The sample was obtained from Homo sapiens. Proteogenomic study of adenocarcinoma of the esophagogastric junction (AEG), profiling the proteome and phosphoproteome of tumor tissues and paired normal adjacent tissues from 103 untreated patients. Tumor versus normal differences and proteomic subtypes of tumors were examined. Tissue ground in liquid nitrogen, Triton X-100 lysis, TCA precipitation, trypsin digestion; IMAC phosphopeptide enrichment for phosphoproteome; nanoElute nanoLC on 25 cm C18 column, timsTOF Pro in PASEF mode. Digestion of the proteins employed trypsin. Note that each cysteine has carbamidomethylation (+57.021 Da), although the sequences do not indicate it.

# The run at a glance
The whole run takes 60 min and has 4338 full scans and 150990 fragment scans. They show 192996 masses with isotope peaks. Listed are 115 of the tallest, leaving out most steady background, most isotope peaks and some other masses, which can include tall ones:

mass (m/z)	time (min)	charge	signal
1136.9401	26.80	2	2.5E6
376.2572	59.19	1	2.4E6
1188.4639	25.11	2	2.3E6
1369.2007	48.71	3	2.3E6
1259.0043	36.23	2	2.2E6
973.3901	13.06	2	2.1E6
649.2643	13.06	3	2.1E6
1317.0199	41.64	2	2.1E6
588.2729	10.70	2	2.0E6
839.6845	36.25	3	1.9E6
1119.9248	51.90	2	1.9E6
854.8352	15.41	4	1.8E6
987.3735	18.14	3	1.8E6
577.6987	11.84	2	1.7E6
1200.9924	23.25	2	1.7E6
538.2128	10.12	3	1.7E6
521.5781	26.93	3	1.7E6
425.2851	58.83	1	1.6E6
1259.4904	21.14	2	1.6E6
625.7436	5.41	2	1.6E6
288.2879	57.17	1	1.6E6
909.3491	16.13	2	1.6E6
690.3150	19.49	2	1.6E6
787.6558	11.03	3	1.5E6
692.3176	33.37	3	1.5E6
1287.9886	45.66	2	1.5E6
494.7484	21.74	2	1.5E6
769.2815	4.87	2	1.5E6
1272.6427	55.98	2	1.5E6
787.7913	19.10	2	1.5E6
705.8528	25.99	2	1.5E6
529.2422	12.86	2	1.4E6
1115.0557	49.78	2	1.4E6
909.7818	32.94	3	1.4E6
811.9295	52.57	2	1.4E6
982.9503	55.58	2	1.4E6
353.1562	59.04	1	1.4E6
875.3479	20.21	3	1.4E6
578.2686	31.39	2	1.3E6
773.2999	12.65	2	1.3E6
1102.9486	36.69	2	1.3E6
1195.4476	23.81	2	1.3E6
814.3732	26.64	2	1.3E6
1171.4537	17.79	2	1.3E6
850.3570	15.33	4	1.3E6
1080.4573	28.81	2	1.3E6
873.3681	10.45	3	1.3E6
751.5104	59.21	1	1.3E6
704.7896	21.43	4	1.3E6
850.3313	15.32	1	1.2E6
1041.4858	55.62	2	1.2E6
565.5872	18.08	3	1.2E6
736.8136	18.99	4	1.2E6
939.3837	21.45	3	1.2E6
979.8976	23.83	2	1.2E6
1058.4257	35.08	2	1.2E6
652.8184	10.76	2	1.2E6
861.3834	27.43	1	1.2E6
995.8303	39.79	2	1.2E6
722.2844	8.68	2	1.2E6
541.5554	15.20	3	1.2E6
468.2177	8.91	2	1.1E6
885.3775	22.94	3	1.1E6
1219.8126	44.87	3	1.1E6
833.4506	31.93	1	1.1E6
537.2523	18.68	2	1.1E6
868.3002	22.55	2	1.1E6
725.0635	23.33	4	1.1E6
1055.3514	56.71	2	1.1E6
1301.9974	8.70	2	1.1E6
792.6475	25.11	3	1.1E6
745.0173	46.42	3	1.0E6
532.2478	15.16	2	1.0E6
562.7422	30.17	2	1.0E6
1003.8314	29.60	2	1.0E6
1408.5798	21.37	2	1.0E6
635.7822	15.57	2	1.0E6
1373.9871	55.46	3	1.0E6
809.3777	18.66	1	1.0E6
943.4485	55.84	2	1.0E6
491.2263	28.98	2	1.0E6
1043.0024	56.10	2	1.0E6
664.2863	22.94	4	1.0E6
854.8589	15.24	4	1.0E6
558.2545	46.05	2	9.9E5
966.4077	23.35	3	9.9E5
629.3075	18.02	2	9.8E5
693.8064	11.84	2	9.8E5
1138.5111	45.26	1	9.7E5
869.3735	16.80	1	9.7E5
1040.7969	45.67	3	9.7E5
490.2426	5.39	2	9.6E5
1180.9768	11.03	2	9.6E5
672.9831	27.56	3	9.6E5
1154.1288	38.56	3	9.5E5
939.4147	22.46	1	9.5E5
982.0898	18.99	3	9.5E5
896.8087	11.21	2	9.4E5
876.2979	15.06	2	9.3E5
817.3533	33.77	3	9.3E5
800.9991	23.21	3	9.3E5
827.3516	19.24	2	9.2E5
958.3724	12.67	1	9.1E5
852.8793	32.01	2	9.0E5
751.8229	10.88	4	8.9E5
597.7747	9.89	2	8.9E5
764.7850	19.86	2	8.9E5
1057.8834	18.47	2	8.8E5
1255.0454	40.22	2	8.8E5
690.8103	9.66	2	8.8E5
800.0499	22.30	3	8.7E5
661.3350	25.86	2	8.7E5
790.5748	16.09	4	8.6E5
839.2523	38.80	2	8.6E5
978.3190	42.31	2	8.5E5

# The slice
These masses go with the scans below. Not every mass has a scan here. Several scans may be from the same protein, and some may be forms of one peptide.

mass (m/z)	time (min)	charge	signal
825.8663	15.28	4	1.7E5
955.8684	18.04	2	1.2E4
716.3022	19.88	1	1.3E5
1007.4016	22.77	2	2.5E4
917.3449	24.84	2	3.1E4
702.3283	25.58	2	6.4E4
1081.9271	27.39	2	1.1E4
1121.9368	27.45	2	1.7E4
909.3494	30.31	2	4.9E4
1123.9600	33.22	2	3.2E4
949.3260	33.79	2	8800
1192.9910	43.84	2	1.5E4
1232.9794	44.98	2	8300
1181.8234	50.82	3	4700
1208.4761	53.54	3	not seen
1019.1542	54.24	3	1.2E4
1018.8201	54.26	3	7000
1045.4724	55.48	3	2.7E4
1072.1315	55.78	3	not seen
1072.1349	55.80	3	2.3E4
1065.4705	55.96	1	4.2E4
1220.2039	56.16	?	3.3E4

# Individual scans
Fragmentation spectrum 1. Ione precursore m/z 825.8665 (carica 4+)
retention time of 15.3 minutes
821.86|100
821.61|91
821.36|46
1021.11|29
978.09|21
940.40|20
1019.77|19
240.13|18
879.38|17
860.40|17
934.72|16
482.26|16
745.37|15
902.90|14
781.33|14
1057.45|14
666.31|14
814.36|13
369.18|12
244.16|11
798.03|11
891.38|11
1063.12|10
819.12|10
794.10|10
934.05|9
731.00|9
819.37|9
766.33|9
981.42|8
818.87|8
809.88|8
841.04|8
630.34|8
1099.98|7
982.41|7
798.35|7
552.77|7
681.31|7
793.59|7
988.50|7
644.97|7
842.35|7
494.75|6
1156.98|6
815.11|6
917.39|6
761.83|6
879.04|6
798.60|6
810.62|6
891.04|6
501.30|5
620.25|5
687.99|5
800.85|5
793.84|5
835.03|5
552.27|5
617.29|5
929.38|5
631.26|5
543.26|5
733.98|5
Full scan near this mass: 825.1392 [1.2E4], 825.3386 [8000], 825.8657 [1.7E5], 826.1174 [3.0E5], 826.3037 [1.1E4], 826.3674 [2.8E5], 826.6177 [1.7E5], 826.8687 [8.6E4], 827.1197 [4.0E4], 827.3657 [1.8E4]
Peaks accounted for:
| m/z | ion |
|---|---|
| 244.16 | y2 +PK |
| 988.50 | y9 |
| 494.75 | y9++ |
| 821.36 | p-H2O++++ |
| 821.61 | p-NH3++++ |
| 821.86 | p-NH3++++ M+1 |
Match: IYGCALPPGSSEGSEGEDDDYLPDNVTFAPK, possible, 60%
Protein: G patch domain-containing protein 1 (GPATCH1, Q9BRR8), if the peptide is right

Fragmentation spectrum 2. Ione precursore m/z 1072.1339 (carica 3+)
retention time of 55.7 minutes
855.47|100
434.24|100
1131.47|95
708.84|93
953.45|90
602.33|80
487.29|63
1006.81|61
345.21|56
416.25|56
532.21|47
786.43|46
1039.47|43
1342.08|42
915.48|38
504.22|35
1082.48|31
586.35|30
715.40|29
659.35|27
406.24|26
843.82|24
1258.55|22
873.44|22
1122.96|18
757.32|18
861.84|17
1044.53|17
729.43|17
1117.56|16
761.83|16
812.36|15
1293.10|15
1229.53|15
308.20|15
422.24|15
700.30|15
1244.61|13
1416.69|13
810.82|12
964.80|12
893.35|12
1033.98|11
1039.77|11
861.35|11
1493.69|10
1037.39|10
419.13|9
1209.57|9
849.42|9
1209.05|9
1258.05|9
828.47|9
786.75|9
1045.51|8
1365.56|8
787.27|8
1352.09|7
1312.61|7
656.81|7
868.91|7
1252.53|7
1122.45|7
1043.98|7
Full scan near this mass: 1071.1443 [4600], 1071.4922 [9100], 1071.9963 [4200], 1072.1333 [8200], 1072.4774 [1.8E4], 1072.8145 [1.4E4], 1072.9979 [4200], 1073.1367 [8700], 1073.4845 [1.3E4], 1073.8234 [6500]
Peaks accounted for:
| m/z | ion |
|---|---|
| 345.21 | y3 +PTK |
| 416.25 | y4 +A |
| 487.29 | y5 +A |
| 586.35 | y6 +V |
| 715.40 | y7 +E |
| 786.43 | y8 +A |
| 915.48 | y9 +E |
| 1044.53 | y10 +E |
| 810.82 | y14++ |
| 861.35 | y15++ +T |
| 1131.47 | y20++ |
| 1229.53 | y22++ +PV |
| 1258.05 | y23++ +G |
| 1342.08 | y25++ +PA |
| 419.13 | b4 |
| 532.21 | b5 +L |
| 700.30 | b7 +PA |
| 757.32 | b8 +G |
| 953.45 | b10 +PV |
| 1493.69 | b15 |
| 761.83 | y14-H3PO4++ |
| 812.36 | y15-H3PO4++ |
| 868.91 | y16-H3PO4++ |
| 1082.48 | y20-H3PO4++ |
| 1122.45 | y20-H2O++ |
| 1122.96 | y20-NH3++ |
| 1209.05 | y23-H3PO4++ |
| 1293.10 | y25-H3PO4++ |
| 434.24 | b5-H3PO4 |
| 602.33 | b7-H3PO4 |
| 659.35 | b8-H3PO4 |
| 855.47 | b10-H3PO4 |
| 504.22 | a5 |
| 1039.47 | p-H3PO4+++ |
| 308.20 | int PPL |
| 861.84 | y15++ M+1 |
| 1258.55 | y23++ M+1 |
Match: GS[Phospho]PPLPAGPVPSQDITLS[Phospho]S[Phospho]EEEAEVAAPTK, probable, 85%
Protein: Rab-like protein 6 (RABL6, Q3YEC7)

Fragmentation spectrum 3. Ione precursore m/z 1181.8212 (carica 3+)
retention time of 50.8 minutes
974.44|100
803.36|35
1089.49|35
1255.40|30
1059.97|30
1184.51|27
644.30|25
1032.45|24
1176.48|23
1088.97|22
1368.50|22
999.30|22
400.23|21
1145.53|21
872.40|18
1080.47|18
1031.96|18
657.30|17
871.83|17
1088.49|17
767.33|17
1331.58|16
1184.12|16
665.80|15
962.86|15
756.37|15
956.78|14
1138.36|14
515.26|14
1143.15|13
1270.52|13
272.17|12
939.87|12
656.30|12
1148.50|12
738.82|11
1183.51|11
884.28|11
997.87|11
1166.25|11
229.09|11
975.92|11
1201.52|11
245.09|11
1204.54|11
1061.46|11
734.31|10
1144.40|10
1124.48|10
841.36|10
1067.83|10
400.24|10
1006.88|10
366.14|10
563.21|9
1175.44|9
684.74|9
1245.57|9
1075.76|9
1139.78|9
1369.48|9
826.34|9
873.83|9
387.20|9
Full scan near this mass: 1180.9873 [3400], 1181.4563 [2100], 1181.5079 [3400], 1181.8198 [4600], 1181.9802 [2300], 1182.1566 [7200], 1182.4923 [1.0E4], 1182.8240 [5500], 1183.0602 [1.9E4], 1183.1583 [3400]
Peaks accounted for:
| m/z | ion |
|---|---|
| 272.17 | y2 +PR |
| 400.23 | y3 +Q |
| 515.26 | y4 +D |
| 644.30 | y5 +E |
| 872.40 | y7 +DL |
| 1201.52 | y10 +DDV |
| 738.82 | y12++ +FQ |
| 767.33 | y13++ +G |
| 974.44 | y17++ |
| 1059.97 | y19++ +GN |
| 1088.49 | y20++ +G |
| 1255.40 | b12 |
| 1368.50 | b13 +L |
| 1183.51 | y10-H2O |
| 1184.51 | y10-NH3 |
| 656.30 | y11-H2O++ |
| 1270.52 | b13-H3PO4 |
| 229.09 | int GGN |
Match: AAQQDS[Phospho]DSDGEALGGNPM[Oxidation]VAGFQDDVDLEDQPR, possible, 50%; or AAQQDSDS[Phospho]DGEALGGNPM[Oxidation]VAGFQDDVDLEDQPR, unlikely, 35%
Protein: Rab-like protein 6 (RABL6, Q3YEC7)

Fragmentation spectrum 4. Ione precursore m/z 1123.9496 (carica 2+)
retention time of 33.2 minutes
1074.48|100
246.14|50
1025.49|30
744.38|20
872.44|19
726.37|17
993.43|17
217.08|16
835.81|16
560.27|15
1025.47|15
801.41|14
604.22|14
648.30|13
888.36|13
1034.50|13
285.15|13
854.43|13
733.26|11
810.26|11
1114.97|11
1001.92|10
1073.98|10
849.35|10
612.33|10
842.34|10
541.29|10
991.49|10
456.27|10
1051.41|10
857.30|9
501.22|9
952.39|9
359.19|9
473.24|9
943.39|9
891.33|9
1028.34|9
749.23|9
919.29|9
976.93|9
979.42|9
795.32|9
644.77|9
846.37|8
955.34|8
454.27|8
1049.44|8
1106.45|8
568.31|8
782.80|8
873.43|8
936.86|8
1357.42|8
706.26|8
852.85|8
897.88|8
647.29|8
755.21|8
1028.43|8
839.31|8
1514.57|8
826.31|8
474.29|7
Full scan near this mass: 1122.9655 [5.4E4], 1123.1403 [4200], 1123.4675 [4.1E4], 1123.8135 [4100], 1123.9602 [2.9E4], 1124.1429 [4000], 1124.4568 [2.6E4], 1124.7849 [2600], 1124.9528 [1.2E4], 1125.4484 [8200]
Peaks accounted for:
| m/z | ion |
|---|---|
| 246.14 | y2 +VQ |
| 560.27 | y5 +EGQ |
| 647.29 | y6 +S |
| 849.35 | y8 +DS |
| 744.38 | b9 |
| 801.41 | b10 +G |
| 872.44 | b11 +A |
| 1357.42 | y12-H2O |
| 454.27 | b5-H2O |
| 541.29 | b6-H2O |
| 726.37 | b9-H2O |
| 854.43 | b11-H2O |
| 285.15 | int GQV |
| 359.19 | int TGLS |
Match: ITGLSSGGAGAS[Phospho]DDEDSSEGQVQ, likely, 75%; or ITGLSSGGAGASDDEDS[Phospho]SEGQVQ, unlikely, 10%
Protein: WD and tetratricopeptide repeats protein 1 (WDTC1, Q8N5D0)

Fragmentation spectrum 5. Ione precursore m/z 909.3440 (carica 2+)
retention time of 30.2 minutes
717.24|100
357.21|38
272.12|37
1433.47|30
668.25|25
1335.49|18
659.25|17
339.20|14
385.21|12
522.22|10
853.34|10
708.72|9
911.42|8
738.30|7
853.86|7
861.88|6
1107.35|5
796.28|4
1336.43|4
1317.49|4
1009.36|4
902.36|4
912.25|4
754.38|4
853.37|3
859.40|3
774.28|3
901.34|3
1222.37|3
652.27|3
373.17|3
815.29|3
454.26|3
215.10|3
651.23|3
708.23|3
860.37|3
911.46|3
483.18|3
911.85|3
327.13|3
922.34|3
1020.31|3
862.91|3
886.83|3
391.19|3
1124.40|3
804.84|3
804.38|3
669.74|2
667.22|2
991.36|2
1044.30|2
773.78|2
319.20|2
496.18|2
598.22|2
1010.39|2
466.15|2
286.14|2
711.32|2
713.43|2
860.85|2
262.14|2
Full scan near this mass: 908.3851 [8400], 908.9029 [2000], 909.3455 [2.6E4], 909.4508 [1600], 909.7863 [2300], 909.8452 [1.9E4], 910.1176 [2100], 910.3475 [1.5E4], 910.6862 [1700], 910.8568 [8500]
Peaks accounted for:
| m/z | ion |
|---|---|
| 262.14 | y2 +DK |
| 391.19 | y3 +E |
| 522.22 | y4 +M |
| 738.30 | y6 +SE |
| 853.34 | y7 +D |
| 1020.31 | y8 +S[Phospho] |
| 1107.35 | y9 +S |
| 1222.37 | y10 +D |
| 1336.43 | y11 +N |
| 1433.47 | y12 +P |
| 717.24 | y12++ |
| 773.78 | y13++ +I |
| 215.10 | b2 +VD |
| 272.12 | b3 +G |
| 385.21 | b4 +I |
| 711.32 | b7 +PND |
| 373.17 | y3-H2O |
| 922.34 | y8-H3PO4 |
| 1009.36 | y9-H3PO4 |
| 1124.40 | y10-H3PO4 |
| 1335.49 | y12-H3PO4 |
| 668.25 | y12-H3PO4++ |
| 708.23 | y12-H2O++ |
| 708.72 | y12-NH3++ |
| 357.21 | a4 |
| 327.13 | int PND |
| 774.28 | y13++ M+1 |
Match: VDGIPNDSS[Phospho]DSEMEDK, probable, 85%; or VDGIPNDS[Phospho]SDSEMEDK, unlikely, 10%
Protein: 3'-5' RNA helicase YTHDC2 (YTHDC2, Q9H6S0)

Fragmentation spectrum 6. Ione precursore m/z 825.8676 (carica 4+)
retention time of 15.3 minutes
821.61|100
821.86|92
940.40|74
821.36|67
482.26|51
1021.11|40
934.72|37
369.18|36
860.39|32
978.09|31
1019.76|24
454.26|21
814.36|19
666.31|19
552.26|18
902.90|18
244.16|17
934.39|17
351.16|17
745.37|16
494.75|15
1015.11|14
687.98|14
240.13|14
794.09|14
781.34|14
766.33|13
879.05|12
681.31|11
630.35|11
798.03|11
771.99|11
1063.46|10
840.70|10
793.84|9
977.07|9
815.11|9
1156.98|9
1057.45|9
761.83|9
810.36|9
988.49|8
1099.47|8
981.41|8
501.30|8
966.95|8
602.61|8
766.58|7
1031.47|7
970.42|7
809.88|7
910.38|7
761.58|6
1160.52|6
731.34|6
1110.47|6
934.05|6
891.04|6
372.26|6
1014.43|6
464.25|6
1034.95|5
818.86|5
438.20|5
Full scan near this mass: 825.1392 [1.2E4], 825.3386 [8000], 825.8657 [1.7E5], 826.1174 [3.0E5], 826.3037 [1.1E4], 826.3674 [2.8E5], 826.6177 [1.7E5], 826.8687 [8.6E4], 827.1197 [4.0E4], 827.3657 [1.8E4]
Peaks accounted for:
| m/z | ion |
|---|---|
| 244.16 | y2 +PK |
| 988.49 | y9 |
| 494.75 | y9++ |
| 1034.95 | y19++ |
| 1099.47 | y20++ +E |
| 821.36 | p-H2O++++ |
| 821.61 | p-NH3++++ |
| 821.86 | p-NH3++++ M+1 |
Match: IYGCALPPGSSEGSEGEDDDYLPDNVTFAPK, possible, 60%
Protein: G patch domain-containing protein 1 (GPATCH1, Q9BRR8), if the peptide is right

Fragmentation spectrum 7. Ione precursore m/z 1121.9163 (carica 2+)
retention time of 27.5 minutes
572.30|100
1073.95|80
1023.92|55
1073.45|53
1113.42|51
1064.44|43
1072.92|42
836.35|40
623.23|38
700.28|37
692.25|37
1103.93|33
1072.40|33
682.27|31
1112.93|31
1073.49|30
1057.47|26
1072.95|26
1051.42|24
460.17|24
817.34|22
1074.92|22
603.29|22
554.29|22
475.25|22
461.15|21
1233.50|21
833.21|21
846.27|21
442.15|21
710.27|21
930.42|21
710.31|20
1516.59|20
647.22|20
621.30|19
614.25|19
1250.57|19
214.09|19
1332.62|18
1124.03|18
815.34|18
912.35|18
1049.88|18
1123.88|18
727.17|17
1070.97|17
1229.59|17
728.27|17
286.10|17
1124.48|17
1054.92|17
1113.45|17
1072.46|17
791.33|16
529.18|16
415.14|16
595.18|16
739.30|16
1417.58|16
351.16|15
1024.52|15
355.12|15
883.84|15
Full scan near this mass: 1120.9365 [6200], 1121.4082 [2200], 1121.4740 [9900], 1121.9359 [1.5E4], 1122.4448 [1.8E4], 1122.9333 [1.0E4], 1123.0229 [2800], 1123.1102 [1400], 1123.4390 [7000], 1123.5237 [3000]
Peaks accounted for:
| m/z | ion |
|---|---|
| 475.25 | y5 |
| 572.30 | y6 +P |
| 739.30 | y7 +S[Phospho] |
| 836.35 | y8 +P |
| 728.27 | b7 |
| 912.35 | b9 +PS |
| 554.29 | y6-H2O |
| 529.18 | y10-NH3++ |
| 1233.50 | y12-H3PO4 |
| 1417.58 | y14-H3PO4 |
| 286.10 | b3-H2O |
| 460.17 | b5-H2O |
| 710.27 | b7-H2O |
| 1072.92 | p-H3PO4++ |
| 1112.93 | p-H2O++ |
| 1113.42 | p-NH3++ |
Match: STDSSSYPSPCAS[Phospho]PS[Phospho]PPSSGK, probable, 85%
Protein: 3'-5' RNA helicase YTHDC2 (YTHDC2, Q9H6S0)

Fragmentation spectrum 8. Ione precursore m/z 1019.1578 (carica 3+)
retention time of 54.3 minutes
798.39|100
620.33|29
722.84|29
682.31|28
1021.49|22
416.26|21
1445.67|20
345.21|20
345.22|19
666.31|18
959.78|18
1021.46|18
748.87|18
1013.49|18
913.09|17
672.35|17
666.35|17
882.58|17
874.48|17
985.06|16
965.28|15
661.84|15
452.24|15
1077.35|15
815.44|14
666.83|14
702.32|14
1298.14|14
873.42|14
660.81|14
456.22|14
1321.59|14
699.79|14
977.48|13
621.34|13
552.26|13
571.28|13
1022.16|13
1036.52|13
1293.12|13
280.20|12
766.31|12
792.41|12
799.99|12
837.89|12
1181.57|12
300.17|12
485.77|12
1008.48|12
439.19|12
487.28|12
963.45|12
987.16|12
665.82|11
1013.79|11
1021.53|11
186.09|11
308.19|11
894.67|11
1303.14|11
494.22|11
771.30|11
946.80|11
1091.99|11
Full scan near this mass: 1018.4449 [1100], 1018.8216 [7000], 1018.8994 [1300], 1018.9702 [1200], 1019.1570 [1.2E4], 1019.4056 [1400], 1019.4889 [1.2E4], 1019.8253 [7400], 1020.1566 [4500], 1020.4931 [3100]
Peaks accounted for:
| m/z | ion |
|---|---|
| 345.21 | y3 +PTK |
| 416.26 | y4 +A |
| 487.28 | y5 +A |
| 452.24 | b5 |
| 1293.12 | y25-H2O++ |
Match: GSPPLPAGPVPSQDITLS[Phospho]SEEEAEVAAPTK as its M+1 isotope, unlikely, 20%; or GSPPLPAGPVPSQDITLSS[Phospho]EEEAEVAAPTK as its M+1 isotope, unlikely, 20%; or LAKSASNYSQLGTFAPVWDVFKT[Phospho]STEK, unlikely, 10%; or GSPPLPAGPVPSQDIT[Phospho]LSSEEEAEVAAPTK as its M+1 isotope, unlikely, 5%
Protein: Rab-like protein 6 (RABL6, Q3YEC7), if the peptide is right

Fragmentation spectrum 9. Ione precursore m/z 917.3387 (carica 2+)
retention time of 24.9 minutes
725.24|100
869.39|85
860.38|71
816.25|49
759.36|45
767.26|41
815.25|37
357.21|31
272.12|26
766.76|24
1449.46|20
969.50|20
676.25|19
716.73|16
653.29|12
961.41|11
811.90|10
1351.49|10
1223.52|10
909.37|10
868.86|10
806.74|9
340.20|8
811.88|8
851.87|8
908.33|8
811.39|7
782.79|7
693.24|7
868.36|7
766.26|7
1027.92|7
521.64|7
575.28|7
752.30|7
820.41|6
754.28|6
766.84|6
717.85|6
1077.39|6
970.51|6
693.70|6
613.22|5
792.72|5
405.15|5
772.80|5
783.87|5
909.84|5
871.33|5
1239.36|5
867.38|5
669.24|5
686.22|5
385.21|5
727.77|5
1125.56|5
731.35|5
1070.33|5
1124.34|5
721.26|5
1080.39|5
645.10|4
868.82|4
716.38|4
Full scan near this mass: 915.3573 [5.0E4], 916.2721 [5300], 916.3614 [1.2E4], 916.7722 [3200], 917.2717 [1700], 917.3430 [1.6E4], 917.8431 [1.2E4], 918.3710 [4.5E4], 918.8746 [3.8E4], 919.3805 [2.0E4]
Peaks accounted for:
| m/z | ion |
|---|---|
| 1449.46 | y12 |
| 725.24 | y12++ |
| 272.12 | b3 +VDG |
| 385.21 | b4 +I |
| 1080.39 | b10 |
| 1351.49 | y12-H3PO4 |
| 676.25 | y12-H3PO4++ |
| 693.24 | y12-CH4SO++ |
| 716.73 | y12-NH3++ |
| 867.38 | b9-H3PO4 |
| 357.21 | a4 |
| 908.33 | p-H2O++ |
Match: VDGIPNDS[Phospho]SDSEM[Oxidation]EDK, possible, 50%; or VDGIPNDSS[Phospho]DSEM[Oxidation]EDK, unlikely, 30%; or VDGIPNDSSDS[Phospho]EM[Oxidation]EDK, unlikely, 10%
Protein: 3'-5' RNA helicase YTHDC2 (YTHDC2, Q9H6S0)

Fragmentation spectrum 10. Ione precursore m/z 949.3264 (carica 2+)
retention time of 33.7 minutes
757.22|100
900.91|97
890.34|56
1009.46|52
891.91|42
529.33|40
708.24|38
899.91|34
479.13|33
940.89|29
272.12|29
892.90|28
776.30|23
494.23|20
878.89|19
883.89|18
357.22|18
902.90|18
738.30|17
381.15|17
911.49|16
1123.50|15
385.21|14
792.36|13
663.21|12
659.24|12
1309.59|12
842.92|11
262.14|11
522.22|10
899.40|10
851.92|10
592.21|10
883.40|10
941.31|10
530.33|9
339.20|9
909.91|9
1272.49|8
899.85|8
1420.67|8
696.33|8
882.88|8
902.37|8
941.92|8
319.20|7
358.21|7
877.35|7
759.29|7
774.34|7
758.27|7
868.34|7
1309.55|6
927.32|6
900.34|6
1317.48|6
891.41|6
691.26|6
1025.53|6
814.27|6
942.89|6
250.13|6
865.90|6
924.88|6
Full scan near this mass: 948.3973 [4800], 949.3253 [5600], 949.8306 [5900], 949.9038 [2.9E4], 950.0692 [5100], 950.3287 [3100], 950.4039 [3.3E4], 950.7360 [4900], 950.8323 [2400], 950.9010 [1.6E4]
Compared with scan 5, this peptide measures about 79.96 Da heavier. Recurring here: that scan's b3, b4, y2, y4 and y6. Shifted by that mass, divided by the ion's charge: scan 5's y12++ to 757.22.
Peaks accounted for:
| m/z | ion |
|---|---|
| 262.14 | y2 +DK |
| 522.22 | y4 +ME |
| 738.30 | y6 +SE |
| 757.22 | y12++ |
| 272.12 | b3 +VDG |
| 385.21 | b4 +I |
| 708.24 | y12-H3PO4++ |
| 900.34 | p-H3PO4++ |
Match: VDGIPNDS[Phospho]S[Phospho]DSEMEDK, probable, 85%
Protein: 3'-5' RNA helicase YTHDC2 (YTHDC2, Q9H6S0)

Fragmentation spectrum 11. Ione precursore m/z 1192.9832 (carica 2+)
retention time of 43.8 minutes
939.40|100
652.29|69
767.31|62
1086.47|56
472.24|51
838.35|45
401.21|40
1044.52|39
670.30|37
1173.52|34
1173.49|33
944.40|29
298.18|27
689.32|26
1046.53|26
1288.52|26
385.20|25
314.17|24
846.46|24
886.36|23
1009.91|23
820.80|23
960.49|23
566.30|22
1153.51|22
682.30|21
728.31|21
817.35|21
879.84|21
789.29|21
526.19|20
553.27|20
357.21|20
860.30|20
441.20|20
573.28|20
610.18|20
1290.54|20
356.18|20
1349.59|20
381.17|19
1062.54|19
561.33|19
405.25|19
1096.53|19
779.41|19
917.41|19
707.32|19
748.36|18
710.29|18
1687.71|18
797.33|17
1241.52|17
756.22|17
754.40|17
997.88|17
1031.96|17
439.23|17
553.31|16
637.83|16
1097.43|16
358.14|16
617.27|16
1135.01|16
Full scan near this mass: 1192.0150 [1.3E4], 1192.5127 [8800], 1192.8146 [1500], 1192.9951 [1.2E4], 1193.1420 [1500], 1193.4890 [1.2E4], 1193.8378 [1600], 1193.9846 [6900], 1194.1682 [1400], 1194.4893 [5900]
Peaks accounted for:
| m/z | ion |
|---|---|
| 652.29 | y6 |
| 767.31 | y7 +D |
| 838.35 | y8 +A |
| 939.40 | y9 +T |
| 1086.47 | y10 +F |
| 1173.49 | y11 +S |
| 1288.52 | y12 +D |
| 401.21 | b4 |
| 472.24 | b5 +A |
| 817.35 | b8 +ESE |
| 1097.43 | b10 +S[Phospho]L |
| 670.30 | b7-H2O |
| 314.17 | int ALE |
Match: SALEAESES[Phospho]LDSFTADSDSTSR, likely, 75%; or SALEAES[Phospho]ESLDSFTADSDSTSR, unlikely, 15%
Protein: Synaptotagmin-like protein 4 (SYTL4, Q96C24)

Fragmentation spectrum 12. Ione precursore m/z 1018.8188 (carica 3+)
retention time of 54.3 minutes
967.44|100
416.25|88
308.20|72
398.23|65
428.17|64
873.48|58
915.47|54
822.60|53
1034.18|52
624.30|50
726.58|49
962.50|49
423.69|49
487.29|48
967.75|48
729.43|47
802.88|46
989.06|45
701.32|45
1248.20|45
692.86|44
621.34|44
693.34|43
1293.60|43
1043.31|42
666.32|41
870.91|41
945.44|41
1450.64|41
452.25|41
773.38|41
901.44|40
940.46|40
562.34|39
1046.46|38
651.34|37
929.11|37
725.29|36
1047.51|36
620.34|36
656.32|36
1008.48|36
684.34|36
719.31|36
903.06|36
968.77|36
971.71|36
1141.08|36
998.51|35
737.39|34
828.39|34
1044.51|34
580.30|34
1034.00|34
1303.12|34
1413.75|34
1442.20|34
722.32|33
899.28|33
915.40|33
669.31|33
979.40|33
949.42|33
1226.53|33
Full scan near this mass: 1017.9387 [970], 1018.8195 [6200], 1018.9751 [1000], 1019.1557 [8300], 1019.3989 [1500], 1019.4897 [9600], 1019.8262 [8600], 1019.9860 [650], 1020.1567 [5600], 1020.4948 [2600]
Against scan 2, the neutral mass is about 159.95 Da lighter. Recurring here: scan 2's y4, y5, y9 and y10.
Peaks accounted for:
| m/z | ion |
|---|---|
| 416.25 | y4 |
| 487.29 | y5 +A |
| 915.47 | y9 |
| 1044.51 | y10 +E |
| 452.25 | b5 |
| 620.34 | b7 +PA |
| 873.48 | b10 +GPV |
| 1413.75 | b15 |
| 398.23 | y4-H2O |
| 1293.60 | y25-NH3++ |
Match: GSPPLPAGPVPSQDITLS[Phospho]SEEEAEVAAPTK, possible, 55%; or GSPPLPAGPVPSQDITLSS[Phospho]EEEAEVAAPTK, unlikely, 30%
Protein: Rab-like protein 6 (RABL6, Q3YEC7)

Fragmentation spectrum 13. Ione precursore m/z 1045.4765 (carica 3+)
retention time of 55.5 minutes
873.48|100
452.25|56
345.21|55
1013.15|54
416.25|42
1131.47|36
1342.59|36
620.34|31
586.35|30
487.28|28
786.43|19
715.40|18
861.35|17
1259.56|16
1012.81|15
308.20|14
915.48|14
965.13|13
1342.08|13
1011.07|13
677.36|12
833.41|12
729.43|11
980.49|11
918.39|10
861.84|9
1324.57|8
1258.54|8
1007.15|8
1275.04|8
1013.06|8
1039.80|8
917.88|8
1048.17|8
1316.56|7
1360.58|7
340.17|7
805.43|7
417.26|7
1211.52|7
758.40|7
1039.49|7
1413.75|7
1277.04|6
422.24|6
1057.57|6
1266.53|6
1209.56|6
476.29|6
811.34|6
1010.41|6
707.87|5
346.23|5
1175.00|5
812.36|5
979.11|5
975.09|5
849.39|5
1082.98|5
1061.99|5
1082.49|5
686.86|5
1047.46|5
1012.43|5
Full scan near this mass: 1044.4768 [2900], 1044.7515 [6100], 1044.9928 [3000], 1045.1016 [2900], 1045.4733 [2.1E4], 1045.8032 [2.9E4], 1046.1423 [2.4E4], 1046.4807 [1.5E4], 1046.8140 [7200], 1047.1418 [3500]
Peaks accounted for:
| m/z | ion |
|---|---|
| 345.21 | y3 +PTK |
| 416.25 | y4 +A |
| 487.28 | y5 +A |
| 586.35 | y6 +V |
| 715.40 | y7 +E |
| 786.43 | y8 +A |
| 915.48 | y9 +E |
| 861.35 | y15++ |
| 917.88 | y16++ +I |
| 1131.47 | y20++ |
| 1342.08 | y25++ |
| 452.25 | b5 |
| 620.34 | b7 +PA |
| 677.36 | b8 +G |
| 873.48 | b10 +PV |
| 1057.57 | b12 +PS |
| 1413.75 | b15 +QDI |
| 812.36 | y15-H3PO4++ |
| 1082.49 | y20-H3PO4++ |
| 1012.81 | p-H3PO4+++ |
| 1039.80 | p-NH3+++ |
| 308.20 | int PPL |
| 422.24 | int PAGPV |
| 476.29 | int PPLPA |
| 918.39 | y16++ M+1 |
| 1342.59 | y25++ M+1 |
Match: GSPPLPAGPVPSQDITLS[Phospho]S[Phospho]EEEAEVAAPTK, possible, 45%; or GSPPLPAGPVPSQDIT[Phospho]LSS[Phospho]EEEAEVAAPTK, unlikely, 30%; or GSPPLPAGPVPSQDIT[Phospho]LS[Phospho]SEEEAEVAAPTK, unlikely, 15%
Protein: Rab-like protein 6 (RABL6, Q3YEC7)

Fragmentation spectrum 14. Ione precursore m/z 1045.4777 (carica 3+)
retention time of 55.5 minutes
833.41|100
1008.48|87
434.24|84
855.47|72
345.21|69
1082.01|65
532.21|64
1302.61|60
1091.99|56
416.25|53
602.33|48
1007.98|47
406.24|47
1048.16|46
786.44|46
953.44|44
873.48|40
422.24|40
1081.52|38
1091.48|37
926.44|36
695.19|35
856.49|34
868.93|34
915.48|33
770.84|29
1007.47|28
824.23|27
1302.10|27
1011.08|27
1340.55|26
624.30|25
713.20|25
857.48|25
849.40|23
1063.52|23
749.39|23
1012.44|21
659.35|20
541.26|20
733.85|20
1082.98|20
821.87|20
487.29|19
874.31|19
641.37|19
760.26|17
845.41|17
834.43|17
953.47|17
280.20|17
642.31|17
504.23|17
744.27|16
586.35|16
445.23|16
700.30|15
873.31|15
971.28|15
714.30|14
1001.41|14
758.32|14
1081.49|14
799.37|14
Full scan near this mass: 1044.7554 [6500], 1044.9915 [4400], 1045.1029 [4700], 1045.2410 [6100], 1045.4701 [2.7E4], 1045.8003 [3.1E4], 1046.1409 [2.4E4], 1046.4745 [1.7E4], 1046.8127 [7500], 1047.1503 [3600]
Relative to scan 2, the neutral mass is about 79.97 Da lighter. Shared peaks include scan 2's b7, b10, y3, y4, y5, y6, y8 and y9. Moved by the same mass, divided by the ion's charge: scan 2's y14++ to 770.84, y20++ to 1091.48, y25++ to 1302.10.
Peaks accounted for:
| m/z | ion |
|---|---|
| 345.21 | y3 +PTK |
| 416.25 | y4 +A |
| 487.29 | y5 +A |
| 586.35 | y6 +V |
| 786.44 | y8 +AE |
| 915.48 | y9 +E |
| 1340.55 | y12 +S[Phospho]EE |
| 714.30 | y13++ +S |
| 770.84 | y14++ +L |
| 1091.48 | y20++ |
| 1302.10 | y25++ |
| 532.21 | b5 |
| 700.30 | b7 +PA |
| 953.44 | b10 +GPV |
| 1082.98 | y20-NH3++ |
| 434.24 | b5-H3PO4 |
| 602.33 | b7-H3PO4 |
| 659.35 | b8-H3PO4 |
| 855.47 | b10-H3PO4 |
| 422.24 | int PAGPV |
| 541.26 | int PSQDI |
| 624.30 | int PVPSQD |
| 642.31 | int PSQDIT |
| 1091.99 | y20++ M+1 |
| 1302.61 | y25++ M+1 |
Match: GS[Phospho]PPLPAGPVPSQDITLSS[Phospho]EEEAEVAAPTK, likely, 70%; or GS[Phospho]PPLPAGPVPSQDITLS[Phospho]SEEEAEVAAPTK, unlikely, 15%
Protein: Rab-like protein 6 (RABL6, Q3YEC7)

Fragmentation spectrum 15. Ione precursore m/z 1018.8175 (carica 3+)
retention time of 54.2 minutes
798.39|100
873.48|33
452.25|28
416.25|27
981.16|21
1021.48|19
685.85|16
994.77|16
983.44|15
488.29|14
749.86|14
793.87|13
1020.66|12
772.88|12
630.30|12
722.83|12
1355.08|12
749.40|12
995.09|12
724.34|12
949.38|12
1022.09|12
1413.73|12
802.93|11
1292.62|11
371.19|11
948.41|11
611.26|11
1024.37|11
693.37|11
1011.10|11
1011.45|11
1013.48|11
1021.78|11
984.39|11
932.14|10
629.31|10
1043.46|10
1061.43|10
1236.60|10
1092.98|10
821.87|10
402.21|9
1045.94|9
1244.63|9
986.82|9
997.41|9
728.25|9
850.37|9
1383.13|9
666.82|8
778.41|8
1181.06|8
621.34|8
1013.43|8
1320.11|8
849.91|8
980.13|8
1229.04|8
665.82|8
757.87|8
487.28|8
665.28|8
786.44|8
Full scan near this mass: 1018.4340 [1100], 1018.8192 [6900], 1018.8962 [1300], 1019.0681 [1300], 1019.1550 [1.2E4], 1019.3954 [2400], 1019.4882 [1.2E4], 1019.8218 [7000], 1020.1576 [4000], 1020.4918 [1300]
Peaks accounted for:
| m/z | ion |
|---|---|
| 416.25 | y4 |
| 487.28 | y5 +A |
| 786.44 | y8 +AEV |
| 452.25 | b5 |
| 873.48 | b10 |
| 1413.73 | b15 |
Match: GSPPLPAGPVPSQDITLS[Phospho]SEEEAEVAAPTK, unlikely, 30%; or GSPPLPAGPVPSQDITLSS[Phospho]EEEAEVAAPTK, unlikely, 25%
Protein: Rab-like protein 6 (RABL6, Q3YEC7), if the peptide is right

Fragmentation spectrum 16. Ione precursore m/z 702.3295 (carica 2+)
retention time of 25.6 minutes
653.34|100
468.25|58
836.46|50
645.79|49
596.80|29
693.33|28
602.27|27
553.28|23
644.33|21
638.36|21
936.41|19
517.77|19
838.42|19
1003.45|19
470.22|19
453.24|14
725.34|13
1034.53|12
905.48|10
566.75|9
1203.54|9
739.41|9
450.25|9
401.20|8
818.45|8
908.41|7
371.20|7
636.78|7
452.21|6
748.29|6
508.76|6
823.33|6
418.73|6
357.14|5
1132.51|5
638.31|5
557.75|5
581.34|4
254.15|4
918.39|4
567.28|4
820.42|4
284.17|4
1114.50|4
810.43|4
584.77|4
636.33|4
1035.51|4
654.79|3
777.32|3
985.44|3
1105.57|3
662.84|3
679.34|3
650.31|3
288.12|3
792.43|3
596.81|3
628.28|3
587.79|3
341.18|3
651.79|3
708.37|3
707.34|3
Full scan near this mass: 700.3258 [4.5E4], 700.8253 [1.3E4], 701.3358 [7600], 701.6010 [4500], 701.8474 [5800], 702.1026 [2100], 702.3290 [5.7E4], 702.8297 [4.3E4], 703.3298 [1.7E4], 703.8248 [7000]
Peaks accounted for:
| m/z | ion |
|---|---|
| 284.17 | y2 +HK |
| 371.20 | y3 +S |
| 468.25 | y4 +P |
| 581.34 | y5 +L |
| 638.36 | y6 +G |
| 739.41 | y7 +T |
| 836.46 | y8 +P |
| 418.73 | y8++ |
| 1003.45 | y9 +S[Phospho] |
| 1132.51 | y10 +E |
| 566.75 | y10++ |
| 1203.54 | y11 +A |
| 602.27 | y11++ |
| 645.79 | y12++ +S |
| 401.20 | b4 |
| 823.33 | b8 |
| 936.41 | b9 +L |
| 450.25 | y4-H2O |
| 818.45 | y8-H2O |
| 905.48 | y9-H3PO4 |
| 985.44 | y9-H2O |
| 453.24 | y9-H3PO4++ |
| 1034.53 | y10-H3PO4 |
| 1114.50 | y10-H2O |
| 517.77 | y10-H3PO4++ |
| 557.75 | y10-H2O++ |
| 1105.57 | y11-H3PO4 |
| 553.28 | y11-H3PO4++ |
| 596.80 | y12-H3PO4++ |
| 636.78 | y12-H2O++ |
| 254.15 | b3-H2O |
| 470.22 | b5-H3PO4 |
| 567.28 | b6-H3PO4 |
| 748.29 | b7-H2O |
| 725.34 | b8-H3PO4 |
| 838.42 | b9-H3PO4 |
| 918.39 | b9-H2O |
| 908.41 | a9 |
| 653.34 | p-H3PO4++ |
| 693.33 | p-H2O++ |
Match: ISAES[Phospho]PTGLPSHK, confident, 99%
Protein: Synaptotagmin-like protein 4 (SYTL4, Q96C24)

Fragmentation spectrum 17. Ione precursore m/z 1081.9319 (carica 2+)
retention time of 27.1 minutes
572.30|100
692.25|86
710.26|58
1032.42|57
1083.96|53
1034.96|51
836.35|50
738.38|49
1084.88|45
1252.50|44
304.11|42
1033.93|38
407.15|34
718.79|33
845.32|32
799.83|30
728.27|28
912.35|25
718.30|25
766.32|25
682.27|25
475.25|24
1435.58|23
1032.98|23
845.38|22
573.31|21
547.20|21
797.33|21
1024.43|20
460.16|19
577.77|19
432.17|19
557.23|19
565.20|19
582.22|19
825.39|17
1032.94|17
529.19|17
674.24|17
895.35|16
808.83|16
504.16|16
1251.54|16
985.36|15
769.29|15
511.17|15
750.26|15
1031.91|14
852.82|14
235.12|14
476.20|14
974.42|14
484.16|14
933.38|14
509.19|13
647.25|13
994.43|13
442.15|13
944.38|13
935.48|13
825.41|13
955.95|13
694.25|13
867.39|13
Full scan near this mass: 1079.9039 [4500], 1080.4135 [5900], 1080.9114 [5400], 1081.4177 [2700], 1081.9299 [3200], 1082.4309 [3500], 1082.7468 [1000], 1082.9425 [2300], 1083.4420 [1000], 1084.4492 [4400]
Against scan 7, this peptide measures about 79.97 Da lighter. Recurring here: that scan's b7, b9, y5, y6 and y8.
Peaks accounted for:
| m/z | ion |
|---|---|
| 475.25 | y5 |
| 572.30 | y6 +P |
| 836.35 | y8 +PS[Phospho] |
| 994.43 | y10 +AS |
| 1435.58 | y14 |
| 718.30 | y14++ |
| 799.83 | y15++ +Y |
| 304.11 | b3 +STD |
| 728.27 | b7 |
| 912.35 | b9 +PS |
| 738.38 | y8-H3PO4 |
| 825.41 | y9-H3PO4 |
| 460.16 | b5-H2O |
| 547.20 | b6-H2O |
| 710.26 | b7-H2O |
| 1032.94 | p-H3PO4++ |
Match: STDSSSYPSPCASPS[Phospho]PPSSGK, probable, 90%
Protein: 3'-5' RNA helicase YTHDC2 (YTHDC2, Q9H6S0)

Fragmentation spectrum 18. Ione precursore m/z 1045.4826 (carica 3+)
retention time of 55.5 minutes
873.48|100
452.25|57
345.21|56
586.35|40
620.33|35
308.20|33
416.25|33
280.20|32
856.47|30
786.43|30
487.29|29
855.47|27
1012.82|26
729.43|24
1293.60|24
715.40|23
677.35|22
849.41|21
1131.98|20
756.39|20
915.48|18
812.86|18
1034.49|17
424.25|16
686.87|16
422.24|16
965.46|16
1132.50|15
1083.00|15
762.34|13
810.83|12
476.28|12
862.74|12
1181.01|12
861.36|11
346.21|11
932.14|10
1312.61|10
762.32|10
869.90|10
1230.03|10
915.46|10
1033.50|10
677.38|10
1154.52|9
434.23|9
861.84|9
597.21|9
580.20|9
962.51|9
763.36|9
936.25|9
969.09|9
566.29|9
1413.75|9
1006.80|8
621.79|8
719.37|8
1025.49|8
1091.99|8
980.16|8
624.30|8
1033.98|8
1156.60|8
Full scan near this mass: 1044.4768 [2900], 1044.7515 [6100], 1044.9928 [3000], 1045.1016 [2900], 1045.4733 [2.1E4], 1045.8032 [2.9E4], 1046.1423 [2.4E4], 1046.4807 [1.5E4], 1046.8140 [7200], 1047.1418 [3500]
Compared with scan 2, the neutral mass is about 79.95 Da lighter. The peaks in common include scan 2's y4, y5, y6, y7, y8, y9, y14++ and y15++. Shifted by that mass: that scan's b5 to 452.25, b7 to 620.33, b8 to 677.35, b10 to 873.48, b15 to 1413.75.
Peaks accounted for:
| m/z | ion |
|---|---|
| 345.21 | y3 +PTK |
| 416.25 | y4 +A |
| 487.29 | y5 +A |
| 586.35 | y6 +V |
| 715.40 | y7 +E |
| 786.43 | y8 +A |
| 915.48 | y9 +E |
| 810.83 | y14++ |
| 861.36 | y15++ +T |
| 1181.01 | y21++ |
| 452.25 | b5 |
| 620.33 | b7 +PA |
| 677.35 | b8 +G |
| 873.48 | b10 +PV |
| 1413.75 | b15 |
| 621.79 | y12-H3PO4++ |
| 434.23 | b5-H2O |
| 756.39 | b9-H2O |
| 855.47 | b10-H2O |
| 1012.82 | p-H3PO4+++ |
| 422.24 | int PAGPV |
| 476.28 | int PPLPA |
Match: GSPPLPAGPVPSQDITLS[Phospho]S[Phospho]EEEAEVAAPTK, likely, 75%; or GSPPLPAGPVPSQDIT[Phospho]LSS[Phospho]EEEAEVAAPTK, unlikely, 10%; or GSPPLPAGPVPSQDIT[Phospho]LS[Phospho]SEEEAEVAAPTK, unlikely, 5%
Protein: Rab-like protein 6 (RABL6, Q3YEC7)

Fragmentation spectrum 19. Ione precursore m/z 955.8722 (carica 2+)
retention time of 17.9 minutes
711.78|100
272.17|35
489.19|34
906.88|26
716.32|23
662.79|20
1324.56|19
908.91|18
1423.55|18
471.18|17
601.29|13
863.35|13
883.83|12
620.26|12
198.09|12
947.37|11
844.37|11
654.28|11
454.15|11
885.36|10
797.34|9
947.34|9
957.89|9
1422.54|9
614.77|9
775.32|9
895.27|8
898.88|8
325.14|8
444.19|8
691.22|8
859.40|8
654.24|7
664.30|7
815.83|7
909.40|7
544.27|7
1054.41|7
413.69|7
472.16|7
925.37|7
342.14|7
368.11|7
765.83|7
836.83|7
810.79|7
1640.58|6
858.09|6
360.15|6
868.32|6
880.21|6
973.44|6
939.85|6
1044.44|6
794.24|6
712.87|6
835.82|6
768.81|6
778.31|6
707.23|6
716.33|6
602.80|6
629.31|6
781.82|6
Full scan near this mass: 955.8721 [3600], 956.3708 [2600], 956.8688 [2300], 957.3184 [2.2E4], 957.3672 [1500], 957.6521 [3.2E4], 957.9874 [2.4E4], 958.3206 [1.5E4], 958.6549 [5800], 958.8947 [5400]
Peaks accounted for:
| m/z | ion |
|---|---|
| 272.17 | y2 +PR |
| 601.29 | y5 +EAE |
| 716.32 | y6 +D |
| 844.37 | y7 +Q |
| 973.44 | y8 +E |
| 1044.44 | y9 +A |
| 1422.54 | y12 +PNS[Phospho] |
| 711.78 | y12++ |
| 360.15 | b4 |
| 489.19 | b5 +E |
| 654.24 | y11-H2O++ |
| 1324.56 | y12-H3PO4 |
| 662.79 | y12-H3PO4++ |
| 863.35 | y16-H3PO4++ |
| 342.14 | b4-H2O |
| 471.18 | b5-H2O |
| 472.16 | b5-NH3 |
| 906.88 | p-H3PO4++ |
| 947.37 | p-NH3++ |
| 707.23 | int PNS[Phospho]AEQ |
Match: SNSAEPNS[Phospho]AEQDEAEPR, probable, 90%
Protein: Olfactomedin-like protein 2A (OLFML2A, Q68BL7)

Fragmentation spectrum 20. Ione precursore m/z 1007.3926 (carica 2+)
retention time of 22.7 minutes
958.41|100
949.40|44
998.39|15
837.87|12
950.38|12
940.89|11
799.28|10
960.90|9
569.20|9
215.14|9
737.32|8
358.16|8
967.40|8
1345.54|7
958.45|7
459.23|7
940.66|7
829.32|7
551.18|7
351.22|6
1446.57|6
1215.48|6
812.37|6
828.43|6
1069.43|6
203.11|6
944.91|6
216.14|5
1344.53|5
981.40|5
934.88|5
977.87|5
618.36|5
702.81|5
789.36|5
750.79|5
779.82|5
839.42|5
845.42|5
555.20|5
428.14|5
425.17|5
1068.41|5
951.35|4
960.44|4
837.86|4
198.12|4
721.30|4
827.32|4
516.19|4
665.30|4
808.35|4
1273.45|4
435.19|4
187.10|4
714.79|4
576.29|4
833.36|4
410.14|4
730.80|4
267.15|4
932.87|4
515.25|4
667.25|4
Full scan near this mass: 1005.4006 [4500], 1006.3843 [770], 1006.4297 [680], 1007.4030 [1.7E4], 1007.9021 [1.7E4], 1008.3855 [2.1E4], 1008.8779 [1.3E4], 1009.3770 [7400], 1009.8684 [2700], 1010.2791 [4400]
Peaks accounted for:
| m/z | ion |
|---|---|
| 737.32 | y6 |
| 981.40 | y8 +DE |
| 1068.41 | y9 +S |
| 1215.48 | y10 +F |
| 1344.53 | y11 +E |
| 569.20 | b5 |
| 799.28 | b7 +TE |
| 714.79 | y12-NH3++ |
| 198.12 | b2-H3PO4 |
| 551.18 | b5-H2O |
| 958.41 | p-H3PO4++ |
| 998.39 | p-H2O++ |
| 1345.54 | y11 M+1 |
Match: KS[Phospho]SADTEFSDECTTAER, possible, 50%; or KSS[Phospho]ADTEFSDECTTAER, unlikely, 35%
Protein: 3'-5' RNA helicase YTHDC2 (YTHDC2, Q9H6S0)

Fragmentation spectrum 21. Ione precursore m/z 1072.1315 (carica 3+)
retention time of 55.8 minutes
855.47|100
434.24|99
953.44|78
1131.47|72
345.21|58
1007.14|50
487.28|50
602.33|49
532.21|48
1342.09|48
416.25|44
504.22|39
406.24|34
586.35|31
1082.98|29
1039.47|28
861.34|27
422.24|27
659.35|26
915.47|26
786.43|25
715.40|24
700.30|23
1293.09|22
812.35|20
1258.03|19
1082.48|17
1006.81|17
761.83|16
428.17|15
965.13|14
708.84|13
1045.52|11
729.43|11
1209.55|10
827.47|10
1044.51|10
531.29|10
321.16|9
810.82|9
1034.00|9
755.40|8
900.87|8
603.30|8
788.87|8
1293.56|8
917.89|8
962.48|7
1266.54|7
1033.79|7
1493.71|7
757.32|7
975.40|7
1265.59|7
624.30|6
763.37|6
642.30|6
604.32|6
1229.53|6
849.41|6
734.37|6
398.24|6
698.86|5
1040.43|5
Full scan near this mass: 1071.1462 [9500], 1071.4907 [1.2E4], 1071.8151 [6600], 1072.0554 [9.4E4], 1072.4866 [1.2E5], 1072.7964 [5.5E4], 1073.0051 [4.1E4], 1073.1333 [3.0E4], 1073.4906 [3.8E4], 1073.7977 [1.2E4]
Same precursor as scan 2 and at about the same time. Recurring here: that scan's y9, y10, y14++, y15++, y20++, y22++, y23++ and y25++.
Peaks accounted for:
| m/z | ion |
|---|---|
| 345.21 | y3 +PTK |
| 416.25 | y4 +A |
| 487.28 | y5 +A |
| 586.35 | y6 +V |
| 715.40 | y7 +E |
| 786.43 | y8 +A |
| 915.47 | y9 +E |
| 1044.51 | y10 +E |
| 810.82 | y14++ |
| 861.34 | y15++ +T |
| 917.89 | y16++ +I |
| 975.40 | y17++ +D |
| 1131.47 | y20++ +PSQ |
| 1229.53 | y22++ +PV |
| 1258.03 | y23++ +G |
| 1293.56 | y24++ +A |
| 1342.09 | y25++ +P |
| 532.21 | b5 |
| 700.30 | b7 +PA |
| 757.32 | b8 +G |
| 953.44 | b10 +PV |
| 1265.59 | b13 +PSQ |
| 1493.71 | b15 +DI |
| 398.24 | y4-H2O |
| 761.83 | y14-H3PO4++ |
| 812.35 | y15-H3PO4++ |
| 1082.48 | y20-H3PO4++ |
| 1293.09 | y25-H3PO4++ |
| 321.16 | b4-H3PO4 |
| 434.24 | b5-H3PO4 |
| 531.29 | b6-H3PO4 |
| 602.33 | b7-H3PO4 |
| 659.35 | b8-H3PO4 |
| 855.47 | b10-H3PO4 |
| 504.22 | a5 |
| 1039.47 | p-H3PO4+++ |
| 422.24 | int PAGPV |
| 428.17 | int PSQD |
| 642.30 | int PSQDIT |
| 1045.52 | y10 M+1 |
| 1082.98 | y20-H3PO4++ M+1 |
Match: GS[Phospho]PPLPAGPVPSQDITLS[Phospho]S[Phospho]EEEAEVAAPTK, probable, 90%
Protein: Rab-like protein 6 (RABL6, Q3YEC7)

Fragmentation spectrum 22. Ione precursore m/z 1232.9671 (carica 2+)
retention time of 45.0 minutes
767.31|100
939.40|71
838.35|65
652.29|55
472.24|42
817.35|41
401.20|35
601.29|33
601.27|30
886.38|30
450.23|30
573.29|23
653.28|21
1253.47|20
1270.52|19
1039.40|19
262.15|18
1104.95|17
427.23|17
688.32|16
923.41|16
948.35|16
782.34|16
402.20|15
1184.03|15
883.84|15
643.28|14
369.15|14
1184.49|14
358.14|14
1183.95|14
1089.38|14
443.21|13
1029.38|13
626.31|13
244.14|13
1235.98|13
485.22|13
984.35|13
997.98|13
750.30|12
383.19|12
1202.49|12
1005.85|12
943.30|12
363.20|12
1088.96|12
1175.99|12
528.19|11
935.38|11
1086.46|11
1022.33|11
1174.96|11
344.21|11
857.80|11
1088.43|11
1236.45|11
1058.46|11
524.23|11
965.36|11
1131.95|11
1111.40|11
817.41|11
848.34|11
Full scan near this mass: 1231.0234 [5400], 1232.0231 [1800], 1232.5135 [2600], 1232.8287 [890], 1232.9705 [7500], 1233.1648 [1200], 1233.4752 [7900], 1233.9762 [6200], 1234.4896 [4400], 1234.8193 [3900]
Peaks accounted for:
| m/z | ion |
|---|---|
| 262.15 | y2 +SR |
| 363.20 | y3 +T |
| 450.23 | y4 +S |
| 652.29 | y6 +SD |
| 767.31 | y7 +D |
| 838.35 | y8 +A |
| 939.40 | y9 +T |
| 1086.46 | y10 +F |
| 1253.47 | y11 +S[Phospho] |
| 401.20 | b4 |
| 472.24 | b5 +A |
| 601.29 | b6 +E |
| 688.32 | b7 +S |
| 817.35 | b8 +E |
| 984.35 | b9 +S[Phospho] |
| 244.14 | y2-H2O |
| 750.30 | y7-NH3 |
| 1236.45 | y11-NH3 |
| 1270.52 | y12-H3PO4 |
| 883.84 | y16-H3PO4++ |
| 948.35 | y17-H3PO4++ |
| 1104.95 | y20-H3PO4++ |
| 383.19 | b4-H2O |
| 886.38 | b9-H3PO4 |
| 573.29 | a6 |
| 443.21 | int LEAE |
Match: SALEAESES[Phospho]LDS[Phospho]FTADSDSTSR, likely, 80%; or SALEAES[Phospho]ESLDS[Phospho]FTADSDSTSR, unlikely, 20%
Protein: Synaptotagmin-like protein 4 (SYTL4, Q96C24)

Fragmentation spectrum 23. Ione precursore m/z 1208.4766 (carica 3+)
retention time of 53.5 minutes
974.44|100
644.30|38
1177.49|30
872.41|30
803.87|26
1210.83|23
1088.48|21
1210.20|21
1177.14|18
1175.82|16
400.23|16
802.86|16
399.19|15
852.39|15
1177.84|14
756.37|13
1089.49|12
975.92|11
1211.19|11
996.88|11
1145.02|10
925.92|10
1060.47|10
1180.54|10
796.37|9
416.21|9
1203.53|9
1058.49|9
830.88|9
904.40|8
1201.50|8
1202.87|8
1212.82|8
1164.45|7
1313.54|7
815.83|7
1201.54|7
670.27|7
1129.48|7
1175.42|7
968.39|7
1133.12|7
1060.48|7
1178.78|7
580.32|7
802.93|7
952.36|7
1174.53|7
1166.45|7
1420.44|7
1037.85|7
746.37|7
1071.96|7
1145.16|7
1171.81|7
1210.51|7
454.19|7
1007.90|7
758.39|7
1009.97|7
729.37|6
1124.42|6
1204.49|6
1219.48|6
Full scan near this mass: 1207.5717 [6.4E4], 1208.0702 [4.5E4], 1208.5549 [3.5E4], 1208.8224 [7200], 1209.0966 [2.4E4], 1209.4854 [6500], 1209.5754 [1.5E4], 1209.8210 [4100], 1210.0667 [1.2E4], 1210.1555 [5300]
Peaks accounted for:
| m/z | ion |
|---|---|
| 400.23 | y3 +QPR |
| 644.30 | y5 +ED |
| 872.41 | y7 +DL |
| 1201.54 | y10 +DDV |
| 802.86 | y14++ |
| 852.39 | y15++ +V |
| 925.92 | y16++ +M[Oxidation] |
| 974.44 | y17++ +P |
| 1088.48 | y20++ +GGN |
| 1145.02 | y21++ +L |
| 1180.54 | y22++ +A |
| 399.19 | b4 |
| 1175.82 | p-H3PO4+++ |
Match: AAQQDS[Phospho]DS[Phospho]DGEALGGNPM[Oxidation]VAGFQDDVDLEDQPR, probable, 90%
Protein: Rab-like protein 6 (RABL6, Q3YEC7)

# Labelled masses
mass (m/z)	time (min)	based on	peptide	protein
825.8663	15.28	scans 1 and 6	IYGCALPPGSSEGSEGEDDDYLPDNVTFAPK (uncertain)	GPATCH1, if the peptide is right
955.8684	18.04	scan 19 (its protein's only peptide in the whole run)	SNSAEPNS[Phospho]AEQDEAEPR	OLFML2A (rests on one peptide)
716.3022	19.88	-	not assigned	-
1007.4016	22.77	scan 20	KS[Phospho]SADTEFSDECTTAER (site uncertain)	YTHDC2
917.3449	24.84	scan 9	VDGIPNDS[Phospho]SDSEM[Oxidation]EDK (site uncertain)	YTHDC2
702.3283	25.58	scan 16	ISAES[Phospho]PTGLPSHK	SYTL4
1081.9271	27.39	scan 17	STDSSSYPSPCASPS[Phospho]PPSSGK	YTHDC2
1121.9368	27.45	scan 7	STDSSSYPSPCAS[Phospho]PS[Phospho]PPSSGK	YTHDC2
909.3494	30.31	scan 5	VDGIPNDSS[Phospho]DSEMEDK (site uncertain)	YTHDC2
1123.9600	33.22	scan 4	ITGLSSGGAGAS[Phospho]DDEDSSEGQVQ (site uncertain)	WDTC1
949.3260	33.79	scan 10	VDGIPNDS[Phospho]S[Phospho]DSEMEDK	YTHDC2
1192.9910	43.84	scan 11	SALEAESES[Phospho]LDSFTADSDSTSR (site uncertain)	SYTL4
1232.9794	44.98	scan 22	SALEAESES[Phospho]LDS[Phospho]FTADSDSTSR (site uncertain)	SYTL4
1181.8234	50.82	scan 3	AAQQDS[Phospho]DSDGEALGGNPM[Oxidation]VAGFQDDVDLEDQPR (site uncertain)	RABL6
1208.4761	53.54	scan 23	AAQQDS[Phospho]DS[Phospho]DGEALGGNPM[Oxidation]VAGFQDDVDLEDQPR	RABL6
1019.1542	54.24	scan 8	GSPPLPAGPVPSQDITLS[Phospho]SEEEAEVAAPTK as its M+1 isotope (only a guess)	RABL6, if the peptide is right
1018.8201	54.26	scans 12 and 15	GSPPLPAGPVPSQDITLS[Phospho]SEEEAEVAAPTK (site uncertain)	RABL6
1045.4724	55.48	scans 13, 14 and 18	GSPPLPAGPVPSQDITLS[Phospho]S[Phospho]EEEAEVAAPTK (site uncertain)	RABL6
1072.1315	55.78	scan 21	GS[Phospho]PPLPAGPVPSQDITLS[Phospho]S[Phospho]EEEAEVAAPTK	RABL6
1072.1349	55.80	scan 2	GS[Phospho]PPLPAGPVPSQDITLS[Phospho]S[Phospho]EEEAEVAAPTK	RABL6
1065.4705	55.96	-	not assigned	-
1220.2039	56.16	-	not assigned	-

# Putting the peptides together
- Scans 2, 3, 12, 13, 14, 18, 21 and 23: 2 peptides of Rab-like protein 6 (RABL6, Q3YEC7). These scans cover residues 420-482 of its 729 residues. Scans 8 and 15 may belong here too.
- Scans 5, 7, 9, 10, 17 and 20: 3 peptides of 3'-5' RNA helicase YTHDC2 (YTHDC2, Q9H6S0). These scans cover residues 1082-1097, 1200-1216 and 1255-1275 of its 1430 residues.
- Scans 11, 16 and 22: 2 peptides of Synaptotagmin-like protein 4 (SYTL4, Q96C24). These scans cover residues 193-214 and 484-496 of its 671 residues.